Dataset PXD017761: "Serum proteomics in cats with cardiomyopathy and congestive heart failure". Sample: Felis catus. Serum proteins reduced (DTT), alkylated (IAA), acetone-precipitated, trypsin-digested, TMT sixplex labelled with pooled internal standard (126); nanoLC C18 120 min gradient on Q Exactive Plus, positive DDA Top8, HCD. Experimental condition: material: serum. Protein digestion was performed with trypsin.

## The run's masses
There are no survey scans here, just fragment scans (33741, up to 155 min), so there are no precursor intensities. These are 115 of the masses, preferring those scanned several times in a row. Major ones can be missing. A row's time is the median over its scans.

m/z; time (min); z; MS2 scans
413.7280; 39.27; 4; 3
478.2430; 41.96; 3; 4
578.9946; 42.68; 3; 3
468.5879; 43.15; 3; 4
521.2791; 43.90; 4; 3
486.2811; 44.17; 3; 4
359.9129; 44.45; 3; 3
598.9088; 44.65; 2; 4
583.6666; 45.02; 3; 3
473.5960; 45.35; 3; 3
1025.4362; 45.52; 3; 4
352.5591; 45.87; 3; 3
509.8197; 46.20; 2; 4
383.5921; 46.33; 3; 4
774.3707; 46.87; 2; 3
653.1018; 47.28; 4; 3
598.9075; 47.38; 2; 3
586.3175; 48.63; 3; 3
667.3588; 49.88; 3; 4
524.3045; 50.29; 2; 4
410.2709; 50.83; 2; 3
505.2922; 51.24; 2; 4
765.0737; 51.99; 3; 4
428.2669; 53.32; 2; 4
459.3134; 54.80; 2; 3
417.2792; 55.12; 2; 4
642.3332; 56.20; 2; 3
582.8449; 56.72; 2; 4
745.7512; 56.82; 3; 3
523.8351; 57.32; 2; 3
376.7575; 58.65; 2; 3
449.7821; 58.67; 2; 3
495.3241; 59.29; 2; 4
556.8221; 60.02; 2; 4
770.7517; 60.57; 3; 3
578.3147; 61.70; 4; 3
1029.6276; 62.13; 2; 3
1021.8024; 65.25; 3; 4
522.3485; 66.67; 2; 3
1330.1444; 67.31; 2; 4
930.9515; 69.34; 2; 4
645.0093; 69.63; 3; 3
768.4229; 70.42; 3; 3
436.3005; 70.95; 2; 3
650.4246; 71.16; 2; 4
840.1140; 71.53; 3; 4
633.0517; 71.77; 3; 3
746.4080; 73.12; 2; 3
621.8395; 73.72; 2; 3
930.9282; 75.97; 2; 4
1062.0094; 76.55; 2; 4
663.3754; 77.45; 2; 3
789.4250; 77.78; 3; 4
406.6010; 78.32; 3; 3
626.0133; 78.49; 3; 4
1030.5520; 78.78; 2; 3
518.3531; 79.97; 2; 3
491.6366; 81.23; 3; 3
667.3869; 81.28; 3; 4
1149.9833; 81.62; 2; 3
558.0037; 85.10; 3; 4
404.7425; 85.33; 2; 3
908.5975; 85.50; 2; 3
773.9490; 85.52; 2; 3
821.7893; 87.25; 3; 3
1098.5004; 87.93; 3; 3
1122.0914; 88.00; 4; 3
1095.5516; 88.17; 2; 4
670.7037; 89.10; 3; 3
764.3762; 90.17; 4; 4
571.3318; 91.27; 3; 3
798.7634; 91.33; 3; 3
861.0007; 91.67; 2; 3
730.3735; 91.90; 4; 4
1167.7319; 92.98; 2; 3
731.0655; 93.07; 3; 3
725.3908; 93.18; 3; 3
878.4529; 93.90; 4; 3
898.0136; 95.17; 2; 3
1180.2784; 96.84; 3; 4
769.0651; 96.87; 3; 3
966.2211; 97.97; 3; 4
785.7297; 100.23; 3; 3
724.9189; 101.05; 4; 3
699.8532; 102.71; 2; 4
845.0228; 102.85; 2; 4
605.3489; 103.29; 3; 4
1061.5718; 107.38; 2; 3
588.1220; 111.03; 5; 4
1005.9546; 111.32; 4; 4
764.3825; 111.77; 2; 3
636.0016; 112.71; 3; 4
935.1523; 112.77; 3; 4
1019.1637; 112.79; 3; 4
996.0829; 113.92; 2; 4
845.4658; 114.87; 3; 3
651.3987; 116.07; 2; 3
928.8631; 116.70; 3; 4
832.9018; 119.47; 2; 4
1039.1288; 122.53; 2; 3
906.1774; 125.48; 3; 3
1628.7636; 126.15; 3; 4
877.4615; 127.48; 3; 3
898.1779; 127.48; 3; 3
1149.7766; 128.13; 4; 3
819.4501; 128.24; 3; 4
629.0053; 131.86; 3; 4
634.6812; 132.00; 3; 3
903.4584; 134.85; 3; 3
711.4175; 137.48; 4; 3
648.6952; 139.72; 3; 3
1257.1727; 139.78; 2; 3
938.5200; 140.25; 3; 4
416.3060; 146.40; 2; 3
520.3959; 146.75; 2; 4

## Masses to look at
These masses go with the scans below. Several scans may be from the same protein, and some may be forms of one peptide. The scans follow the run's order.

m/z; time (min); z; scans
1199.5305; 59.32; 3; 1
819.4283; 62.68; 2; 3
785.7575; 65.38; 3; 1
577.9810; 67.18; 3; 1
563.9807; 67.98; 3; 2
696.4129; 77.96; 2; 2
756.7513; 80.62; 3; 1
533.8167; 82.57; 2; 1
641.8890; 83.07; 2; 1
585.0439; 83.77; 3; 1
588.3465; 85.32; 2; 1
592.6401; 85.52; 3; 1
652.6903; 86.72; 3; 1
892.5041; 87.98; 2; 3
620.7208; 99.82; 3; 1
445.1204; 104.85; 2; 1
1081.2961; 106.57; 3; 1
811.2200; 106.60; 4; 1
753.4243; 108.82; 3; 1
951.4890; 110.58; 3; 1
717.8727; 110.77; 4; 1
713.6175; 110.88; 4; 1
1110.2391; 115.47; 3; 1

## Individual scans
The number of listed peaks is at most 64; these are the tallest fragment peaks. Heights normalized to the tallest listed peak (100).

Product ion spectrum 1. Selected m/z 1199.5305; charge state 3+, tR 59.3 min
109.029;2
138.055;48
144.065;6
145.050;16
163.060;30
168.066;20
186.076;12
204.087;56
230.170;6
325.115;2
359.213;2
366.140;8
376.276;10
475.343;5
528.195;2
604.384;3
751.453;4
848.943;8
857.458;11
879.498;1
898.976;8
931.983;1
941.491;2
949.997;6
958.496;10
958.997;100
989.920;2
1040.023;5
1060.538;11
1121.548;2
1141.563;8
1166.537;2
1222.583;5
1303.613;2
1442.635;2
Fragment annotation: [(138.055, "HexNAc fragment oxonium"), (144.065, "HexNAc fragment oxonium"), (168.066, "HexNAc-2H2O oxonium"), (186.076, "HexNAc-H2O oxonium"), (204.087, "HexNAc oxonium"), (230.170, "cleaved tag"), (359.213, "b1"), (366.140, "HexHexNAc oxonium"), (376.276, "y1"), (475.343, "y2"), (528.195, "Hex2HexNAc oxonium"), (604.384, "y3"), (751.453, "y4"), (857.458, "Y0++"), (958.997, "Y1++"), (1060.538, "Y2++"), (1141.563, "Y3++"), (1222.583, "Y4++"), (1303.613, "Y5++")]
Possible sequences:
#1 [TMT6plex]-ESNSSTQFEVK[TMT6plex] carrying about 1882 Da of N-glycan of unsettled composition, taking the precursor as the M+1 isotope peak [0.90]

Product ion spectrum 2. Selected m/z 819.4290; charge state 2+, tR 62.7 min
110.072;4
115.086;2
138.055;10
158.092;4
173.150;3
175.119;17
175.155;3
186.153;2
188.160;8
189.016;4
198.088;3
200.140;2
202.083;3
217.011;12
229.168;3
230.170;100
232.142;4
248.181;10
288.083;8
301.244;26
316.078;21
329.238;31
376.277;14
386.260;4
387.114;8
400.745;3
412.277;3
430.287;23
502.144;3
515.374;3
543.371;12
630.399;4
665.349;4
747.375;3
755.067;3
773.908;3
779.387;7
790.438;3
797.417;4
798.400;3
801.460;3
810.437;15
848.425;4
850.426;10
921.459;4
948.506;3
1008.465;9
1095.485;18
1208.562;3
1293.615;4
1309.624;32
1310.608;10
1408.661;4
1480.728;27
Fragment annotation: [(158.092, "y1-NH3"), (175.119, "y1"), (230.170, "cleaved tag"), (232.142, "y2"), (301.244, "a1"), (329.238, "b1"), (412.277, "b2-H2O"), (430.287, "b2"), (515.374, "a3"), (543.371, "b3"), (630.399, "b4"), (747.375, "y7"), (810.437, "prec-H2O++"), (1008.465, "y10"), (1095.485, "y11"), (1208.562, "y12"), (1293.615, "b11"), (1309.624, "y13")]
Possible sequences:
#1 [TMT6plex]-VTISCTGSNSNIGR [0.95]

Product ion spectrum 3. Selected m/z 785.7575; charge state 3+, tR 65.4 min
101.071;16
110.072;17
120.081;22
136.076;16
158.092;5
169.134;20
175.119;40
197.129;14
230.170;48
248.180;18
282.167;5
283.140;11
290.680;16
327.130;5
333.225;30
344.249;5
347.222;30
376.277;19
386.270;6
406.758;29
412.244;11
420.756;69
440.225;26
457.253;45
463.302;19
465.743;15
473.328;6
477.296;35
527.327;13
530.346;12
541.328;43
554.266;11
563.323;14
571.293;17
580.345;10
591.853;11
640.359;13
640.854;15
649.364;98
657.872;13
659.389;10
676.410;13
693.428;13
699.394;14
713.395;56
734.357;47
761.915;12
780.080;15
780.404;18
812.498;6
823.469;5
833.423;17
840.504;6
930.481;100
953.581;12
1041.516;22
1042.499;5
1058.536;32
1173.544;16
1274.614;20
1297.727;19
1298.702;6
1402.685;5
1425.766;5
Fragment annotation: [(101.071, "imm(Q)"), (110.072, "imm(H)"), (120.081, "imm(F)"), (136.076, "imm(Y)"), (158.092, "y1-NH3"), (169.134, "int(PV-CO)"), (175.119, "y1"), (197.129, "int(PV)"), (230.170, "cleaved tag"), (282.167, "b3-NH3++"), (283.140, "int(PGQ)"), (290.680, "b3++"), (347.222, "b4++"), (386.270, "b1"), (412.244, "b5-NH3++"), (420.756, "b5++"), (440.225, "y4-NH3"), (457.253, "y4"), (465.743, "y8++"), (477.296, "b6++"), (541.328, "b7++"), (554.266, "y5-NH3"), (563.323, "b3-NH3"), (571.293, "y5"), (580.345, "b3"), (591.853, "b8++"), (640.359, "b9-H2O++"), (640.854, "b9-NH3++"), (649.364, "b9++"), (676.410, "b4-NH3"), (693.428, "b4"), (713.395, "b10++"), (734.357, "y6"), (761.915, "b11++"), (780.080, "prec-NH3+++"), (823.469, "b5-NH3"), (833.423, "y7"), (840.504, "b5"), (930.481, "y8"), (953.581, "b6"), (1041.516, "y9-NH3"), (1058.536, "y9"), (1274.614, "y11"), (1297.727, "b9"), (1402.685, "y12"), (1425.766, "b10")]
Possible sequences:
#1 [TMT6plex]-RGHLFLQTDQPVYNPGQR [0.99]

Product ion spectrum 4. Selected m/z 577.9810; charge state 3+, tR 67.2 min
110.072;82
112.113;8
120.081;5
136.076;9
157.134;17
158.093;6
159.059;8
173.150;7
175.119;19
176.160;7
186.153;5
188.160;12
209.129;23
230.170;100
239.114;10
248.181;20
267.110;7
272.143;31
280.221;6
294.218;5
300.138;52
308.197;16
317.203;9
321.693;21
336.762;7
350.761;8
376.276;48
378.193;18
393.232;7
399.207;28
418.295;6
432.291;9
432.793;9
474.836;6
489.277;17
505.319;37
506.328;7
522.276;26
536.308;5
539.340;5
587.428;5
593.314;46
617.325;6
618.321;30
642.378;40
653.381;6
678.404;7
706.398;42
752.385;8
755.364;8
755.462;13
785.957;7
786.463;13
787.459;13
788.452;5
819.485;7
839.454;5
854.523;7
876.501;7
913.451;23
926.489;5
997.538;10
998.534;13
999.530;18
Fragment annotation: [(110.072, "imm(H)"), (136.076, "imm(Y)"), (158.093, "y1-NH3"), (175.119, "y1"), (230.170, "cleaved tag"), (378.193, "y6++"), (393.232, "b1"), (489.277, "y4"), (522.276, "b2"), (593.314, "b3"), (618.321, "y5"), (678.404, "a4"), (706.398, "b4"), (819.485, "b5"), (876.501, "b6"), (913.451, "y8")]
Possible sequences:
#1 [TMT6plex]-YEALIGTHESNIR [0.99]

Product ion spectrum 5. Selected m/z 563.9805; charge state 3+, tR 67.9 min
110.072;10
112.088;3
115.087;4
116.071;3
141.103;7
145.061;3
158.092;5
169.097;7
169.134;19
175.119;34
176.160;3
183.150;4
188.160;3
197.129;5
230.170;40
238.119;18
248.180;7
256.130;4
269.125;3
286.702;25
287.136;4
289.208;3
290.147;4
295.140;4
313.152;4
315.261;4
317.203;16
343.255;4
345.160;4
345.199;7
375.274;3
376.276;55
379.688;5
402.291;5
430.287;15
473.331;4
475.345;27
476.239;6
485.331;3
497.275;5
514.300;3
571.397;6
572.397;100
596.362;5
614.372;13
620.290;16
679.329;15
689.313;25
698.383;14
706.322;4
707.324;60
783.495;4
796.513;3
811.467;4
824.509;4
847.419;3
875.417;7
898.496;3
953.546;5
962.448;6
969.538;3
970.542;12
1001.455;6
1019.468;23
Fragment annotation: [(141.103, "int(PA-CO)"), (145.061, "int(SG)"), (169.097, "int(PA)"), (169.134, "int(VP-CO)"), (197.129, "int(VP)"), (230.170, "cleaved tag"), (238.119, "int(SPA-H2O)"), (256.130, "int(SPA)"), (286.702, "y3++"), (313.152, "int(GSPA)"), (317.203, "a1"), (345.199, "b1"), (376.276, "y1"), (475.345, "y2"), (476.239, "b2"), (572.397, "y3"), (620.290, "b4"), (679.329, "a5"), (689.313, "b5-H2O"), (707.324, "b5"), (847.419, "a7"), (875.417, "b7"), (962.448, "b8"), (1001.455, "b9-H2O"), (1019.468, "b9")]
Possible sequences:
#1 [TMT6plex]-DMSGSPASGVPVK[TMT6plex] [0.99]

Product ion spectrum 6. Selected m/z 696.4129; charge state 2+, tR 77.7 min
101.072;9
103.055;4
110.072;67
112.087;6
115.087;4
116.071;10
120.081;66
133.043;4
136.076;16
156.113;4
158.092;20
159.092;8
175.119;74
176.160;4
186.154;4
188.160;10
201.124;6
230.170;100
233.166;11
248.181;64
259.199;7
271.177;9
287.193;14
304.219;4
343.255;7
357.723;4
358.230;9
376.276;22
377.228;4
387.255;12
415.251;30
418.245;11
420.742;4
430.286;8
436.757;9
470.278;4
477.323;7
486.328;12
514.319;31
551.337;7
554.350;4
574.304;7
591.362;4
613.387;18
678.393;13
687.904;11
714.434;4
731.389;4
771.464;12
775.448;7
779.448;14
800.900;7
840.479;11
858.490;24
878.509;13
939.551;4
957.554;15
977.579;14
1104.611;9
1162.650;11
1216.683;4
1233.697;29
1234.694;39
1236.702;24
Fragment annotation: [(101.072, "imm(Q)"), (112.087, "imm(R-NH3)"), (120.081, "imm(F)"), (158.092, "y1-NH3"), (175.119, "y1"), (201.124, "int(VT)"), (230.170, "cleaved tag"), (259.199, "a1"), (271.177, "y2-NH3"), (287.193, "b1"), (387.255, "a2"), (415.251, "b2"), (418.245, "y3-NH3"), (486.328, "a3"), (514.319, "b3"), (613.387, "b4"), (678.393, "y6"), (687.904, "prec-NH3++"), (714.434, "b5"), (771.464, "b6"), (779.448, "y7"), (840.479, "b7-H2O"), (858.490, "b7"), (878.509, "y8"), (939.551, "b8-H2O"), (957.554, "b8"), (977.579, "y9")]
Possible sequences:
#1 [TMT6plex]-GQVVTGSVFLR [0.99]

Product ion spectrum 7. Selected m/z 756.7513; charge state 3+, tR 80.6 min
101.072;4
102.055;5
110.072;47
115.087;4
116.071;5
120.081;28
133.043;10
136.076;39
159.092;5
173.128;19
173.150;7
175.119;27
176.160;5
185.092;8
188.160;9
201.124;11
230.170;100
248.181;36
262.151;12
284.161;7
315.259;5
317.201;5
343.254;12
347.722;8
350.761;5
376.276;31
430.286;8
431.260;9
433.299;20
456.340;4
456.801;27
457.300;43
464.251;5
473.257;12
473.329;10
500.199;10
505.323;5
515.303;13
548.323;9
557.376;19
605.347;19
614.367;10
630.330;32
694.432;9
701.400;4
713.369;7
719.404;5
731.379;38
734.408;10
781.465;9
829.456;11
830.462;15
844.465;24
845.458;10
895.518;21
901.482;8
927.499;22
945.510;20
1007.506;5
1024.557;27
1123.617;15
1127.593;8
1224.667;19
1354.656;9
Fragment annotation: [(102.055, "imm(E)"), (110.072, "imm(H)"), (175.119, "y1"), (230.170, "cleaved tag"), (347.722, "y6++"), (515.303, "b3"), (557.376, "y5"), (630.330, "b4"), (694.432, "y6"), (713.369, "b5-H2O"), (731.379, "b5"), (781.465, "y7"), (844.465, "b6"), (895.518, "y8"), (927.499, "b7-H2O"), (945.510, "b7"), (1024.557, "y9"), (1123.617, "y10"), (1224.667, "y11")]
Possible sequences:
#1 [TMT6plex]-PSTDTLTVTVENSHGLLVR [0.99]

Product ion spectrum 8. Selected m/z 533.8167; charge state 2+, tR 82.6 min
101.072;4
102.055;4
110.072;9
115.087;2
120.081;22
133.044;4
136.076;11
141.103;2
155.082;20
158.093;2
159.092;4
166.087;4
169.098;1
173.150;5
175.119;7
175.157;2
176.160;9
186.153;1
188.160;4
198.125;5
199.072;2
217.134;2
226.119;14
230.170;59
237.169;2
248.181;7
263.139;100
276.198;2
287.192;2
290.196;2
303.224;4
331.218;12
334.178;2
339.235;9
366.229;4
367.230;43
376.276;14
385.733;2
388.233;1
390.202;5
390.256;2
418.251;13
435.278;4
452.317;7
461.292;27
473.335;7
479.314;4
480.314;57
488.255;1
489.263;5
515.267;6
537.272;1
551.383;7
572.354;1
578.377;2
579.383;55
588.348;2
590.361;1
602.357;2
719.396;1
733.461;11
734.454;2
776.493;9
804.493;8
Fragment annotation: [(110.072, "imm(H)"), (120.081, "imm(F)"), (141.103, "int(AP-CO)"), (155.082, "int(PG)"), (166.087, "y1"), (169.098, "int(AP)"), (226.119, "int(PGA)"), (230.170, "cleaved tag"), (263.139, "y2"), (334.178, "y3"), (339.235, "a1"), (367.230, "b1"), (452.317, "a2"), (480.314, "b2"), (488.255, "y5"), (551.383, "a3"), (579.383, "b3"), (733.461, "b5"), (804.493, "b6")]
Possible sequences:
#1 [TMT6plex]-HLVPGAPF [0.95]

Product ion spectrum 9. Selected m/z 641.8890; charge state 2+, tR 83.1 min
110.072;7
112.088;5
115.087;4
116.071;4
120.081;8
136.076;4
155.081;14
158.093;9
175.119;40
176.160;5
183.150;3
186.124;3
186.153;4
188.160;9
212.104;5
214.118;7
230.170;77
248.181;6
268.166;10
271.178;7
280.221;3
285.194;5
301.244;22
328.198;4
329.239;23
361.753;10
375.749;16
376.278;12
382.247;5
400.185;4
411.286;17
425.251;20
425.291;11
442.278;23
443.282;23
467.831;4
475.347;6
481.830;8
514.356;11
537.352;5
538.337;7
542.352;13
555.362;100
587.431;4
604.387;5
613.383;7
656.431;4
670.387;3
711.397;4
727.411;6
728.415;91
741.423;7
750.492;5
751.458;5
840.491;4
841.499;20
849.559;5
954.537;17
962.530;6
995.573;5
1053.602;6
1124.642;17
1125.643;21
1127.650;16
Fragment annotation: [(112.088, "imm(R-NH3)"), (155.081, "int(PG)"), (158.093, "y1-NH3"), (175.119, "y1"), (186.124, "int(NV-CO)"), (214.118, "int(NV)"), (230.170, "cleaved tag"), (268.166, "int(LPG)"), (271.178, "y2-NH3"), (301.244, "a1"), (328.198, "y3-NH3"), (329.239, "b1"), (400.185, "int(NVAD)"), (425.251, "y4-NH3"), (442.278, "y4"), (443.282, "b2"), (514.356, "a3"), (538.337, "y5-NH3"), (542.352, "b3"), (555.362, "y5"), (613.383, "b4"), (670.387, "y6"), (728.415, "b5"), (741.423, "y7"), (840.491, "y8"), (841.499, "b6"), (954.537, "y9"), (995.573, "b8")]
Possible sequences:
#1 [TMT6plex]-VNVADLPGLR [0.99]

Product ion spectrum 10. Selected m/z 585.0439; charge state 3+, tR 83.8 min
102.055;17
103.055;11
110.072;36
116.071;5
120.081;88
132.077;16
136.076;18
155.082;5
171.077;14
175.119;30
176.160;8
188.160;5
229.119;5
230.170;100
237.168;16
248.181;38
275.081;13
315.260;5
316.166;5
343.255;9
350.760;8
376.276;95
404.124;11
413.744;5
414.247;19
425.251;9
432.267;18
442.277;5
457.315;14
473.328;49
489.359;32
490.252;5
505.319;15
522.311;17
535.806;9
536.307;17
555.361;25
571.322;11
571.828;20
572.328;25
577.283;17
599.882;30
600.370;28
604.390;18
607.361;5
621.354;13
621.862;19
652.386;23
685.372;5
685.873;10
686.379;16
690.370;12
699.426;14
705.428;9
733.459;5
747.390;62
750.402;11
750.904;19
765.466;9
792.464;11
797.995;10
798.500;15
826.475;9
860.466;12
Against scan 9, this peptide measures about 470.35 Da heavier. The peaks in common include scan 9's y1, y4 and y5.
Fragment annotation: [(175.119, "y1"), (230.170, "cleaved tag"), (315.260, "a1"), (343.255, "b1"), (350.760, "b2++"), (425.251, "y4-NH3"), (442.277, "y4"), (457.315, "b4++"), (555.361, "y5"), (599.882, "b7++"), (733.459, "b10++")]
Possible sequences:
#1 [TMT6plex]-LK[TMT6plex]VNVADLPGLR [0.90]

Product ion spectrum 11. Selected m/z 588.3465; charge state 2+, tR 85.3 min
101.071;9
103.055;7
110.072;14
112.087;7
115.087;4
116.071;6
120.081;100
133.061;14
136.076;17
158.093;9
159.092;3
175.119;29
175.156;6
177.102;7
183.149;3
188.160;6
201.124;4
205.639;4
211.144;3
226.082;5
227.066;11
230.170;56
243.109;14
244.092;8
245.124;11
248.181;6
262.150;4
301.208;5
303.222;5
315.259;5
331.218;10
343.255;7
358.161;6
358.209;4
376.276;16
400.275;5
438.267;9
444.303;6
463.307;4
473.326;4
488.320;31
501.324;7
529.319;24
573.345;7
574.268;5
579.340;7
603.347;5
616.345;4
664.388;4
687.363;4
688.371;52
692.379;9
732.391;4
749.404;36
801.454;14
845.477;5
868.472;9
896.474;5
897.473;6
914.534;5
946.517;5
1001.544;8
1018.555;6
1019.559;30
Fragment annotation: [(112.087, "imm(R-NH3)"), (158.093, "y1-NH3"), (175.119, "y1"), (230.170, "cleaved tag"), (245.124, "y2-NH3"), (262.150, "y2"), (303.222, "a1"), (331.218, "b1"), (358.161, "int(LED)"), (358.209, "y3-NH3"), (444.303, "b2"), (488.320, "y4"), (573.345, "b3"), (579.340, "prec-H2O++"), (603.347, "y5"), (688.371, "b4"), (732.391, "y6"), (801.454, "b5"), (845.477, "y7"), (914.534, "b6")]
Possible sequences:
#1 [TMT6plex]-TLEDILSR [0.99]

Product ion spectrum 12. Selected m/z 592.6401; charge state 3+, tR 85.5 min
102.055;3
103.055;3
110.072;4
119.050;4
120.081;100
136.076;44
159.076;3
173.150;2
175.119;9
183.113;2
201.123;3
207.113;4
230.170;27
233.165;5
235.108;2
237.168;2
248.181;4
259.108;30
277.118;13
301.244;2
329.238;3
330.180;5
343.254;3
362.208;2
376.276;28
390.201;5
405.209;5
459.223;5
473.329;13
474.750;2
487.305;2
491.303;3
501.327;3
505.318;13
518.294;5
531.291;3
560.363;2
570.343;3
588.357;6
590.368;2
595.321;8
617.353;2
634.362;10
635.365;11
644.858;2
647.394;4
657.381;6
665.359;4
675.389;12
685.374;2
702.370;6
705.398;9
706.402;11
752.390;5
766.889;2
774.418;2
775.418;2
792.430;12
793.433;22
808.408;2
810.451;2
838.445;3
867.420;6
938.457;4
Fragment annotation: [(102.055, "imm(E)"), (120.081, "imm(F)"), (136.076, "imm(Y)"), (159.076, "int(TG)"), (175.119, "y1"), (207.113, "int(YA-CO)"), (230.170, "cleaved tag"), (235.108, "int(YA)"), (343.254, "b1"), (362.208, "int(FLT)"), (405.209, "y3"), (473.329, "a3"), (501.327, "b3"), (518.294, "y4"), (560.363, "a4"), (570.343, "b4-H2O"), (588.357, "b4"), (647.394, "a5"), (657.381, "b5-H2O"), (665.359, "y5"), (675.389, "b5"), (752.390, "y6"), (810.451, "a6"), (838.445, "b6"), (867.420, "y7"), (938.457, "y8")]
Possible sequences:
#1 [TMT6plex]-LTGSSYADSFLTER [0.99]

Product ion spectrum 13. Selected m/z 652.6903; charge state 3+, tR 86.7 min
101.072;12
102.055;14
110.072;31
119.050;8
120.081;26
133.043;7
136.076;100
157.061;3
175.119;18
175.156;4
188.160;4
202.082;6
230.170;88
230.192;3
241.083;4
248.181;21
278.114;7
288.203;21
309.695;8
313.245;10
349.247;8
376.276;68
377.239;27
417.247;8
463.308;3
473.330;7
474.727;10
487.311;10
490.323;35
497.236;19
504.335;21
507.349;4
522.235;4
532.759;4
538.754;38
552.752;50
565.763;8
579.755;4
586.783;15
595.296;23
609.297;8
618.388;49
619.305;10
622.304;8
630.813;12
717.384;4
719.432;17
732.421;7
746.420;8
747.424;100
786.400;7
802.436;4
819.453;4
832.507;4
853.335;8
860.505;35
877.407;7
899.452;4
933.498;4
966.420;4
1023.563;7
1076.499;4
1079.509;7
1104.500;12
Fragment annotation: [(101.072, "imm(Q)"), (102.055, "imm(E)"), (120.081, "imm(F)"), (136.076, "imm(Y)"), (202.082, "int(NS)"), (230.170, "cleaved tag"), (278.114, "int(YN)"), (309.695, "y3++"), (349.247, "a1"), (376.276, "y1"), (377.239, "b1"), (487.311, "y2-NH3"), (490.323, "b2"), (504.335, "y2"), (719.432, "a4"), (732.421, "y4"), (747.424, "b4"), (819.453, "y5"), (860.505, "b5"), (933.498, "y6"), (1023.563, "b6")]
Possible sequences:
#1 [TMT6plex]-FLQEIYNSNNQK[TMT6plex] [0.99]

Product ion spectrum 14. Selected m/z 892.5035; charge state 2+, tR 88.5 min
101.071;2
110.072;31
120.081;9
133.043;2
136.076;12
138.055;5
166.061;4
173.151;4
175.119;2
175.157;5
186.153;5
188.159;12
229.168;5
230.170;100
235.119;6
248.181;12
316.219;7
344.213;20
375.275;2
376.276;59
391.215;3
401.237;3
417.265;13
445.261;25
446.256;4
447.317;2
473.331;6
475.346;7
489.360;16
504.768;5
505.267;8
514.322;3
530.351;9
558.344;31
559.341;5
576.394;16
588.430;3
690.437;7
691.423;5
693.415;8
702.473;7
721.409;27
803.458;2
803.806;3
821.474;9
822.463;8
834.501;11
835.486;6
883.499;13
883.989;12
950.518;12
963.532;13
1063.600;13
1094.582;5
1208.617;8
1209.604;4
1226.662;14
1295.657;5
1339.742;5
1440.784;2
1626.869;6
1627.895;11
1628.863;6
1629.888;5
Fragment annotation: [(136.076, "imm(Y)"), (230.170, "cleaved tag"), (316.219, "a1"), (344.213, "b1"), (376.276, "y1"), (417.265, "a2"), (445.261, "b2"), (489.360, "y2"), (530.351, "a3"), (558.344, "b3"), (576.394, "y3"), (690.437, "y4"), (693.415, "a4"), (721.409, "b4"), (803.458, "y5-H2O"), (821.474, "y5"), (834.501, "b5"), (883.499, "prec-H2O++"), (883.989, "prec-NH3++"), (950.518, "y6"), (963.532, "b6"), (1063.600, "y7"), (1094.582, "b7"), (1208.617, "b8"), (1226.662, "y8"), (1295.657, "b9"), (1339.742, "y9"), (1440.784, "y10")]
Possible sequences:
#1 [TMT6plex]-NTLYLEMNSLK[TMT6plex] [0.99]

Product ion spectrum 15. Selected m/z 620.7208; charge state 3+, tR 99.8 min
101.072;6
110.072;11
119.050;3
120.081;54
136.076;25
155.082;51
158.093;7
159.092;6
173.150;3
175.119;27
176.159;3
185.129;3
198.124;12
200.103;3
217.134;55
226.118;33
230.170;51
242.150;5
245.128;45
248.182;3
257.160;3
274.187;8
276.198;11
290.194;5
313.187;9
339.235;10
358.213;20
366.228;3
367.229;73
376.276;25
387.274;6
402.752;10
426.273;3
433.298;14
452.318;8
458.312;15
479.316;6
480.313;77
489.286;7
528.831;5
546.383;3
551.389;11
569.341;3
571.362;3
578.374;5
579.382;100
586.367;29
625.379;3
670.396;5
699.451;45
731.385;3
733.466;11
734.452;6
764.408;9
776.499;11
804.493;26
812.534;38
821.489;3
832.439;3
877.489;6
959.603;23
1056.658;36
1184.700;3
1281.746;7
Against scan 8, this peptide measures about 793.52 Da heavier. Recurring here: that scan's b1, b2, b3 and b6. Shifted by that mass: scan 8's y1 to 959.603 (y8 here), y2 to 1056.658 (y9 here).
Fragment annotation: [(101.072, "imm(Q)"), (110.072, "imm(H)"), (120.081, "imm(F)"), (155.082, "int(PG)"), (158.093, "y1-NH3"), (175.119, "y1"), (185.129, "int(AL)"), (200.103, "int(QA)"), (217.134, "int(PF-CO)"), (226.118, "int(PGA)"), (230.170, "cleaved tag"), (242.150, "int(LQ)"), (245.128, "int(PF)"), (257.160, "y2-NH3"), (274.187, "y2"), (290.194, "b3++"), (313.187, "int(LQA)"), (339.235, "a1"), (358.213, "int(PFL)"), (367.229, "b1"), (387.274, "y3"), (402.752, "b6++"), (426.273, "int(LLQA)"), (452.318, "a2"), (458.312, "y4"), (480.313, "b2"), (528.831, "y9++"), (551.389, "a3"), (569.341, "y5-NH3"), (579.382, "b3"), (586.367, "y5"), (670.396, "int(PFLLQA)"), (699.451, "y6"), (776.499, "a6"), (804.493, "b6"), (812.534, "y7"), (959.603, "y8"), (1056.658, "y9")]
Possible sequences:
#1 [TMT6plex]-HLVPGAPFLLQALVR [0.99]

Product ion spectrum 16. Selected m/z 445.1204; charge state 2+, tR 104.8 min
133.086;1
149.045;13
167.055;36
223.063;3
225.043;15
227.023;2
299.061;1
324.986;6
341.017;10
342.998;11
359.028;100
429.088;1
Fragment annotation: none made
Possible sequences: none found

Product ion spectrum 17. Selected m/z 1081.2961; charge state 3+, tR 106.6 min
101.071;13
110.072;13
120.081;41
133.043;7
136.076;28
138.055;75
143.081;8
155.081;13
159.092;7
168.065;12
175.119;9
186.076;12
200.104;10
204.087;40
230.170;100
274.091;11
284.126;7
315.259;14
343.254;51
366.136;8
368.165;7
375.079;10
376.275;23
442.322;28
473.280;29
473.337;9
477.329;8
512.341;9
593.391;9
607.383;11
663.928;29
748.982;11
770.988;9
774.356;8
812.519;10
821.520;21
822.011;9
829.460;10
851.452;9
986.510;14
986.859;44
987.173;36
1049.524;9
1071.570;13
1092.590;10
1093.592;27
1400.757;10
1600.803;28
Fragment annotation: [(101.071, "imm(Q)"), (120.081, "imm(F)"), (136.076, "imm(Y)"), (175.119, "y1"), (230.170, "cleaved tag"), (315.259, "a1"), (343.254, "b1"), (442.322, "b2"), (473.280, "y4"), (477.329, "b5++"), (512.341, "int(PGK[TMT6plex])"), (607.383, "b7++"), (663.928, "b8++"), (770.988, "b10++"), (812.519, "b11-H2O++"), (821.520, "b11++"), (829.460, "y7"), (851.452, "y15++"), (1071.570, "y9"), (1400.757, "y23++"), (1600.803, "y14")]
Possible sequences:
#1 [TMT6plex]-IVPGK[TMT6plex]PYILTTPGFLDEIQLDVQAR [0.90]

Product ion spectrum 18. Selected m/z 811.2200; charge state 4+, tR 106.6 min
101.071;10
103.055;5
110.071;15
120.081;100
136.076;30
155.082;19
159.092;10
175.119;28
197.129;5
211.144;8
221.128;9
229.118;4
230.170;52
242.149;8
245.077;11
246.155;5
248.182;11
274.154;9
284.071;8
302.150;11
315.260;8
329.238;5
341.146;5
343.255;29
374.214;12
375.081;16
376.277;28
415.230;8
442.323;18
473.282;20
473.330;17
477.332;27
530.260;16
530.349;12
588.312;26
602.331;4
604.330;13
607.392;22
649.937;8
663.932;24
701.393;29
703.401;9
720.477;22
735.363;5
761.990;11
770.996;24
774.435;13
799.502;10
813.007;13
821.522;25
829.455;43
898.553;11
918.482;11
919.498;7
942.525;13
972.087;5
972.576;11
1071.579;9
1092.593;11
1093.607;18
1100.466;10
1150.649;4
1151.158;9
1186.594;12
Same neutral mass as scan 17, in a different charge state and at about the same time. The peaks in common include scan 17's b7++, b8++, b10++, b11++, y1, y4, y7 and y9.
Fragment annotation: [(101.071, "imm(Q)"), (120.081, "imm(F)"), (136.076, "imm(Y)"), (155.082, "int(PG)"), (175.119, "y1"), (197.129, "int(VP)"), (229.118, "int(LD)"), (230.170, "cleaved tag"), (242.149, "int(IQ)"), (245.077, "int(DE)"), (246.155, "y2"), (302.150, "int(PGF)"), (315.260, "a1"), (343.255, "b1"), (374.214, "y3"), (415.230, "y7++"), (442.323, "b2"), (473.282, "y4"), (477.332, "b5++"), (530.260, "int(PGFLD)"), (588.312, "y5"), (607.392, "b7++"), (663.932, "b8++"), (701.393, "y6"), (720.477, "b9++"), (761.990, "b10-H2O++"), (770.996, "b10++"), (813.007, "b11-NH3++"), (821.522, "b11++"), (829.455, "y7"), (898.553, "b13++"), (942.525, "y8"), (972.087, "b14++"), (1071.579, "y9"), (1150.649, "b17++"), (1151.158, "b17++ isotope"), (1186.594, "y10")]
Possible sequences:
#1 [TMT6plex]-IVPGK[TMT6plex]PYILTTPGFLDEIQLDVQAR [0.99]

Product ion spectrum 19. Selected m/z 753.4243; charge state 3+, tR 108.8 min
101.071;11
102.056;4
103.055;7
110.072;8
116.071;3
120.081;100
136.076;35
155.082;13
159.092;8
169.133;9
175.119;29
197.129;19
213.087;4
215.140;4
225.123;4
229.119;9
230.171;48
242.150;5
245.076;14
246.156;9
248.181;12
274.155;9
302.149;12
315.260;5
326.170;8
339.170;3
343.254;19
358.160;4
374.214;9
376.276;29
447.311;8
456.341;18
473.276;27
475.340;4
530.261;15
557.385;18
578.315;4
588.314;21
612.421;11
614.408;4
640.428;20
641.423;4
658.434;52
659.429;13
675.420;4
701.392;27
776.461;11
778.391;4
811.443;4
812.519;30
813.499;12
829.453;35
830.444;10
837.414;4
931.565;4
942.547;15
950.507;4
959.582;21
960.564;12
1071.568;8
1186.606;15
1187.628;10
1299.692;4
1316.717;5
Against scan 18, this peptide measures about 983.60 Da lighter. The peaks in common include scan 18's y2, y3, y4, y5, y6, y7, y9 and y10.
Fragment annotation: [(101.071, "imm(Q)"), (102.056, "imm(E)"), (120.081, "imm(F)"), (155.082, "int(PG)"), (175.119, "y1"), (197.129, "int(LT-H2O)"), (215.140, "int(LT)"), (229.119, "int(LD)"), (230.171, "cleaved tag"), (242.150, "int(IQ)"), (245.076, "int(DE)"), (246.156, "y2"), (302.149, "int(PGF)"), (315.260, "a1"), (343.254, "b1"), (358.160, "int(LDE)"), (374.214, "y3"), (456.341, "b2"), (473.276, "y4"), (530.261, "int(PGFLD)"), (557.385, "b3"), (588.314, "y5"), (640.428, "b4-H2O"), (658.434, "b4"), (701.392, "y6"), (811.443, "y7-H2O"), (812.519, "b6"), (829.453, "y7"), (942.547, "y8"), (959.582, "b7"), (1071.568, "y9"), (1186.606, "y10"), (1299.692, "y11"), (1316.717, "b10")]
Possible sequences:
#1 [TMT6plex]-ILTTPGFLDEIQLDVQAR [0.99]

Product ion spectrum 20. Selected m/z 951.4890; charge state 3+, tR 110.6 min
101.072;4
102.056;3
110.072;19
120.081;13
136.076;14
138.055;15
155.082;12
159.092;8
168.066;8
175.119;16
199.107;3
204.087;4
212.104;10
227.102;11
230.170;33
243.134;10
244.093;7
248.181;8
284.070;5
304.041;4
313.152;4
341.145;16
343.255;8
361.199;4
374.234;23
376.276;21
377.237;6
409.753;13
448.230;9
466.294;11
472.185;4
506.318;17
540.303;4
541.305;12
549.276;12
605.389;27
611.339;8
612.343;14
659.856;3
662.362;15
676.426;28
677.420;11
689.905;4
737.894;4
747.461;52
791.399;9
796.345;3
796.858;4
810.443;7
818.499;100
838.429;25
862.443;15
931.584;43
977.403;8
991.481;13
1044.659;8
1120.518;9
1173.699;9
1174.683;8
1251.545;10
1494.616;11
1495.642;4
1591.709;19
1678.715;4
Fragment annotation: [(102.056, "imm(E)"), (136.076, "imm(Y)"), (155.082, "int(PG)"), (159.092, "imm(W)"), (175.119, "y1"), (212.104, "int(PGG)"), (230.170, "cleaved tag"), (243.134, "int(IE)"), (244.093, "int(GGE)"), (341.145, "int(PGGE)"), (343.255, "b1"), (361.199, "y2"), (448.230, "y3"), (472.185, "int(PGGEM)"), (506.318, "b2"), (549.276, "y4"), (605.389, "b3"), (662.362, "y5"), (676.426, "b4"), (747.461, "b5"), (791.399, "y6"), (796.345, "y14++"), (818.499, "b6"), (862.443, "y7"), (931.584, "b7"), (991.481, "y8"), (1044.659, "b8"), (1120.518, "y9"), (1173.699, "b9"), (1591.709, "y14"), (1678.715, "y15")]
Possible sequences:
#1 [TMT6plex]-LYVAAAIIESPGGEMEEAELTSWR with an M+1 precursor [0.99]

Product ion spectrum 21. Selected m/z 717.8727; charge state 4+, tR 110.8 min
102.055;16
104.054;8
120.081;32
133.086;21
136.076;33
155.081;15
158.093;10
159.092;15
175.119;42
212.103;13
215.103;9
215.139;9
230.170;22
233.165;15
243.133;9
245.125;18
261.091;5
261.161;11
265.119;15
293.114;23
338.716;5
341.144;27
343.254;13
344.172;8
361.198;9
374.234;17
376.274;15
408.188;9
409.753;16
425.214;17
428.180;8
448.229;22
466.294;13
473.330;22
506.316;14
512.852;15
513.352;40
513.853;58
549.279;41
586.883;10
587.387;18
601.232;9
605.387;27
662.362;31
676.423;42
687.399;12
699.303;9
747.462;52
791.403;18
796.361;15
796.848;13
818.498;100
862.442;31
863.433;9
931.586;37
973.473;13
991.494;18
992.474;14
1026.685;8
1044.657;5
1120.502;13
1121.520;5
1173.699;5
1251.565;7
Fragment annotation: [(102.055, "imm(E)"), (104.054, "imm(M)"), (136.076, "imm(Y)"), (158.093, "y1-NH3"), (159.092, "imm(W)"), (175.119, "y1"), (215.139, "int(LT)"), (230.170, "cleaved tag"), (243.133, "int(IE)"), (261.091, "int(EM)"), (343.254, "b1"), (344.172, "y2-NH3"), (361.198, "y2"), (448.229, "y3"), (506.316, "b2"), (549.279, "y4"), (605.387, "b3"), (662.362, "y5"), (676.423, "b4"), (747.462, "b5"), (791.403, "y6"), (818.498, "b6"), (862.442, "y7"), (931.586, "b7"), (973.473, "y8-H2O"), (991.494, "y8"), (1044.657, "b8"), (1173.699, "b9"), (1251.565, "y10")]
Possible sequences:
#1 [TMT6plex]-LYVAAAIIESP[Oxidation]GGEMEEAELTSWR with an M+1 precursor [0.85]

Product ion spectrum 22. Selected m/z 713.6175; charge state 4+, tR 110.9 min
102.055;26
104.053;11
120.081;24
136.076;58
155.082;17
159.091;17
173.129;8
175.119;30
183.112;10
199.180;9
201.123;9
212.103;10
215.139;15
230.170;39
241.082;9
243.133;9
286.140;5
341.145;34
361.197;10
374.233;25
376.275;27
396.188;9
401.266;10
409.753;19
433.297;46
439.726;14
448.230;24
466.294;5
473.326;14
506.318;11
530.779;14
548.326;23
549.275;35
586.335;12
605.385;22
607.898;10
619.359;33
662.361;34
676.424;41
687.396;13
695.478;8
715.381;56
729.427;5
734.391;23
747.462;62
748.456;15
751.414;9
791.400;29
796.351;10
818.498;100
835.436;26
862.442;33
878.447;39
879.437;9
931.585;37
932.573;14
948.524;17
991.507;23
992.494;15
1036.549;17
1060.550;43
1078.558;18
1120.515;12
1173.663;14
Fragment annotation: [(102.055, "imm(E)"), (104.053, "imm(M)"), (136.076, "imm(Y)"), (155.082, "int(PG)"), (159.091, "imm(W)"), (175.119, "y1"), (212.103, "int(PGG)"), (215.139, "int(LT)"), (230.170, "cleaved tag"), (243.133, "int(IE)"), (341.145, "int(PGGE)"), (361.197, "y2"), (448.230, "y3"), (506.318, "b2"), (549.275, "y4"), (605.385, "b3"), (662.361, "y5"), (676.424, "b4"), (747.462, "b5"), (791.400, "y6"), (796.351, "y14++"), (818.498, "b6"), (862.442, "y7"), (931.585, "b7"), (1120.515, "y9")]
Possible sequences:
#1 [TMT6plex]-LYVAAAIIESPGGEMEEAELTSWR [0.99]

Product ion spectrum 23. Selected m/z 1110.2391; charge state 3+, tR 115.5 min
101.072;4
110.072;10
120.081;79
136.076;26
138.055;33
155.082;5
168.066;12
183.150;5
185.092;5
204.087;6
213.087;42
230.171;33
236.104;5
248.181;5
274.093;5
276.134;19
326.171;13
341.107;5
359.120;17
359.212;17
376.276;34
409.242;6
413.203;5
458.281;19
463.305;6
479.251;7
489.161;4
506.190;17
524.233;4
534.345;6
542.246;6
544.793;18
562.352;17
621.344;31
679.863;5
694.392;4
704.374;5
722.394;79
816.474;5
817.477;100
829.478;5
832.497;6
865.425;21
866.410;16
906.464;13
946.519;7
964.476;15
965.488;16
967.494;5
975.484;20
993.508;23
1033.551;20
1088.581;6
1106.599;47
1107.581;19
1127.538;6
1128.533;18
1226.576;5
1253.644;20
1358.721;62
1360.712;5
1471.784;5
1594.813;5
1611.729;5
Fragment annotation: [(101.072, "imm(Q)"), (120.081, "imm(F)"), (136.076, "imm(Y)"), (155.082, "int(PG)"), (185.092, "int(PS)"), (213.087, "int(PD)"), (230.171, "cleaved tag"), (276.134, "int(FQ)"), (326.171, "int(IPD)"), (359.120, "int(QDD)"), (359.212, "b1"), (376.276, "y1"), (409.242, "y5++"), (413.203, "int(PDIS)"), (458.281, "b2"), (506.190, "int(FQDD)"), (542.246, "int(PDISE)"), (562.352, "y2"), (621.344, "b3"), (679.863, "y10++"), (694.392, "a4"), (704.374, "b4-H2O"), (722.394, "b4"), (817.477, "y5"), (906.464, "b6"), (946.519, "y6"), (965.488, "y15-H2O++"), (993.508, "b7"), (1033.551, "y7"), (1088.581, "b8-H2O"), (1106.599, "b8"), (1253.644, "b9"), (1358.721, "y10"), (1471.784, "y11")]
Possible sequences:
#1 [TMT6plex]-EVYTPSSLFQDDFVIPDISEPGTWK[TMT6plex] [0.99]

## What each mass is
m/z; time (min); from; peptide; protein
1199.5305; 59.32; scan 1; [TMT6plex]-ESNSSTQFEVK[TMT6plex] carrying about 1882 Da of N-glycan of unsettled composition, taking the precursor as the M+1 isotope peak; C4a anaphylatoxin (A0ABI7YU38)
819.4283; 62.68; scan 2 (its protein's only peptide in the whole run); [TMT6plex]-VTISCTGSNSNIGR; Ig lambda variable (A0A291NHA9) (rests on one peptide)
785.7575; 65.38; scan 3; [TMT6plex]-RGHLFLQTDQPVYNPGQR; C4a anaphylatoxin (A0ABI7YU38)
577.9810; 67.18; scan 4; [TMT6plex]-YEALIGTHESNIR; FGG
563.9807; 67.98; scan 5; [TMT6plex]-DMSGSPASGVPVK[TMT6plex]; C4a anaphylatoxin (A0ABI7YU38)
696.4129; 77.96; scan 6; [TMT6plex]-GQVVTGSVFLR; C4a anaphylatoxin (A0ABI7YU38)
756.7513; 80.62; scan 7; [TMT6plex]-PSTDTLTVTVENSHGLLVR; C4a anaphylatoxin (A0ABI7YU38)
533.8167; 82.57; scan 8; [TMT6plex]-HLVPGAPF; C4a anaphylatoxin (A0ABI7YU38)
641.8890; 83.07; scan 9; [TMT6plex]-VNVADLPGLR; C4a anaphylatoxin (A0ABI7YU38)
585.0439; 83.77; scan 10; [TMT6plex]-LK[TMT6plex]VNVADLPGLR; C4a anaphylatoxin (A0ABI7YU38)
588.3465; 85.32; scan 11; [TMT6plex]-TLEDILSR; FGG
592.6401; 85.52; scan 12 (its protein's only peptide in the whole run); [TMT6plex]-LTGSSYADSFLTER; ITIH4 (rests on one peptide)
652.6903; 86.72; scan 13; [TMT6plex]-FLQEIYNSNNQK[TMT6plex]; FGG
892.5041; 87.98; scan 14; [TMT6plex]-NTLYLEMNSLK[TMT6plex]; IgH variable region (A0A291NGW7)
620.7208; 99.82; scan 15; [TMT6plex]-HLVPGAPFLLQALVR; C4a anaphylatoxin (A0ABI7YU38)
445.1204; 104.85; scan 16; unassigned; -
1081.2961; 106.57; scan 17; [TMT6plex]-IVPGK[TMT6plex]PYILTTPGFLDEIQLDVQAR; C4a anaphylatoxin (A0ABI7YU38)
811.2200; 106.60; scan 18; [TMT6plex]-IVPGK[TMT6plex]PYILTTPGFLDEIQLDVQAR; C4a anaphylatoxin (A0ABI7YU38)
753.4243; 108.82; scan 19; [TMT6plex]-ILTTPGFLDEIQLDVQAR; C4a anaphylatoxin (A0ABI7YU38)
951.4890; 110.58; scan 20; [TMT6plex]-LYVAAAIIESPGGEMEEAELTSWR with an M+1 precursor; C4a anaphylatoxin (A0ABI7YU38)
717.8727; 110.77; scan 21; [TMT6plex]-LYVAAAIIESP[Oxidation]GGEMEEAELTSWR with an M+1 precursor; C4a anaphylatoxin (A0ABI7YU38)
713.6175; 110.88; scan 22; [TMT6plex]-LYVAAAIIESPGGEMEEAELTSWR; C4a anaphylatoxin (A0ABI7YU38)
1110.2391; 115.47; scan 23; [TMT6plex]-EVYTPSSLFQDDFVIPDISEPGTWK[TMT6plex]; C4a anaphylatoxin (A0ABI7YU38)

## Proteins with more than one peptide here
- Scans 1, 3, 5, 6, 7, 8, 9, 10, 15, 17, 18, 19, 20, 21, 22 and 23: 13 peptides of C4a anaphylatoxin (A0ABI7YU38). These scans cover residues 154-164, 243-260, 274-292, 295-319, 329-339, 350-374, 431-466 and 482-509 of its 1848 residues.
- Scans 4, 11 and 13: 3 peptides of Fibrinogen C-terminal domain-containing protein (FGG, A0ABI7YZQ5). These scans cover residues 68-75 and 122-146 of its 448 residues.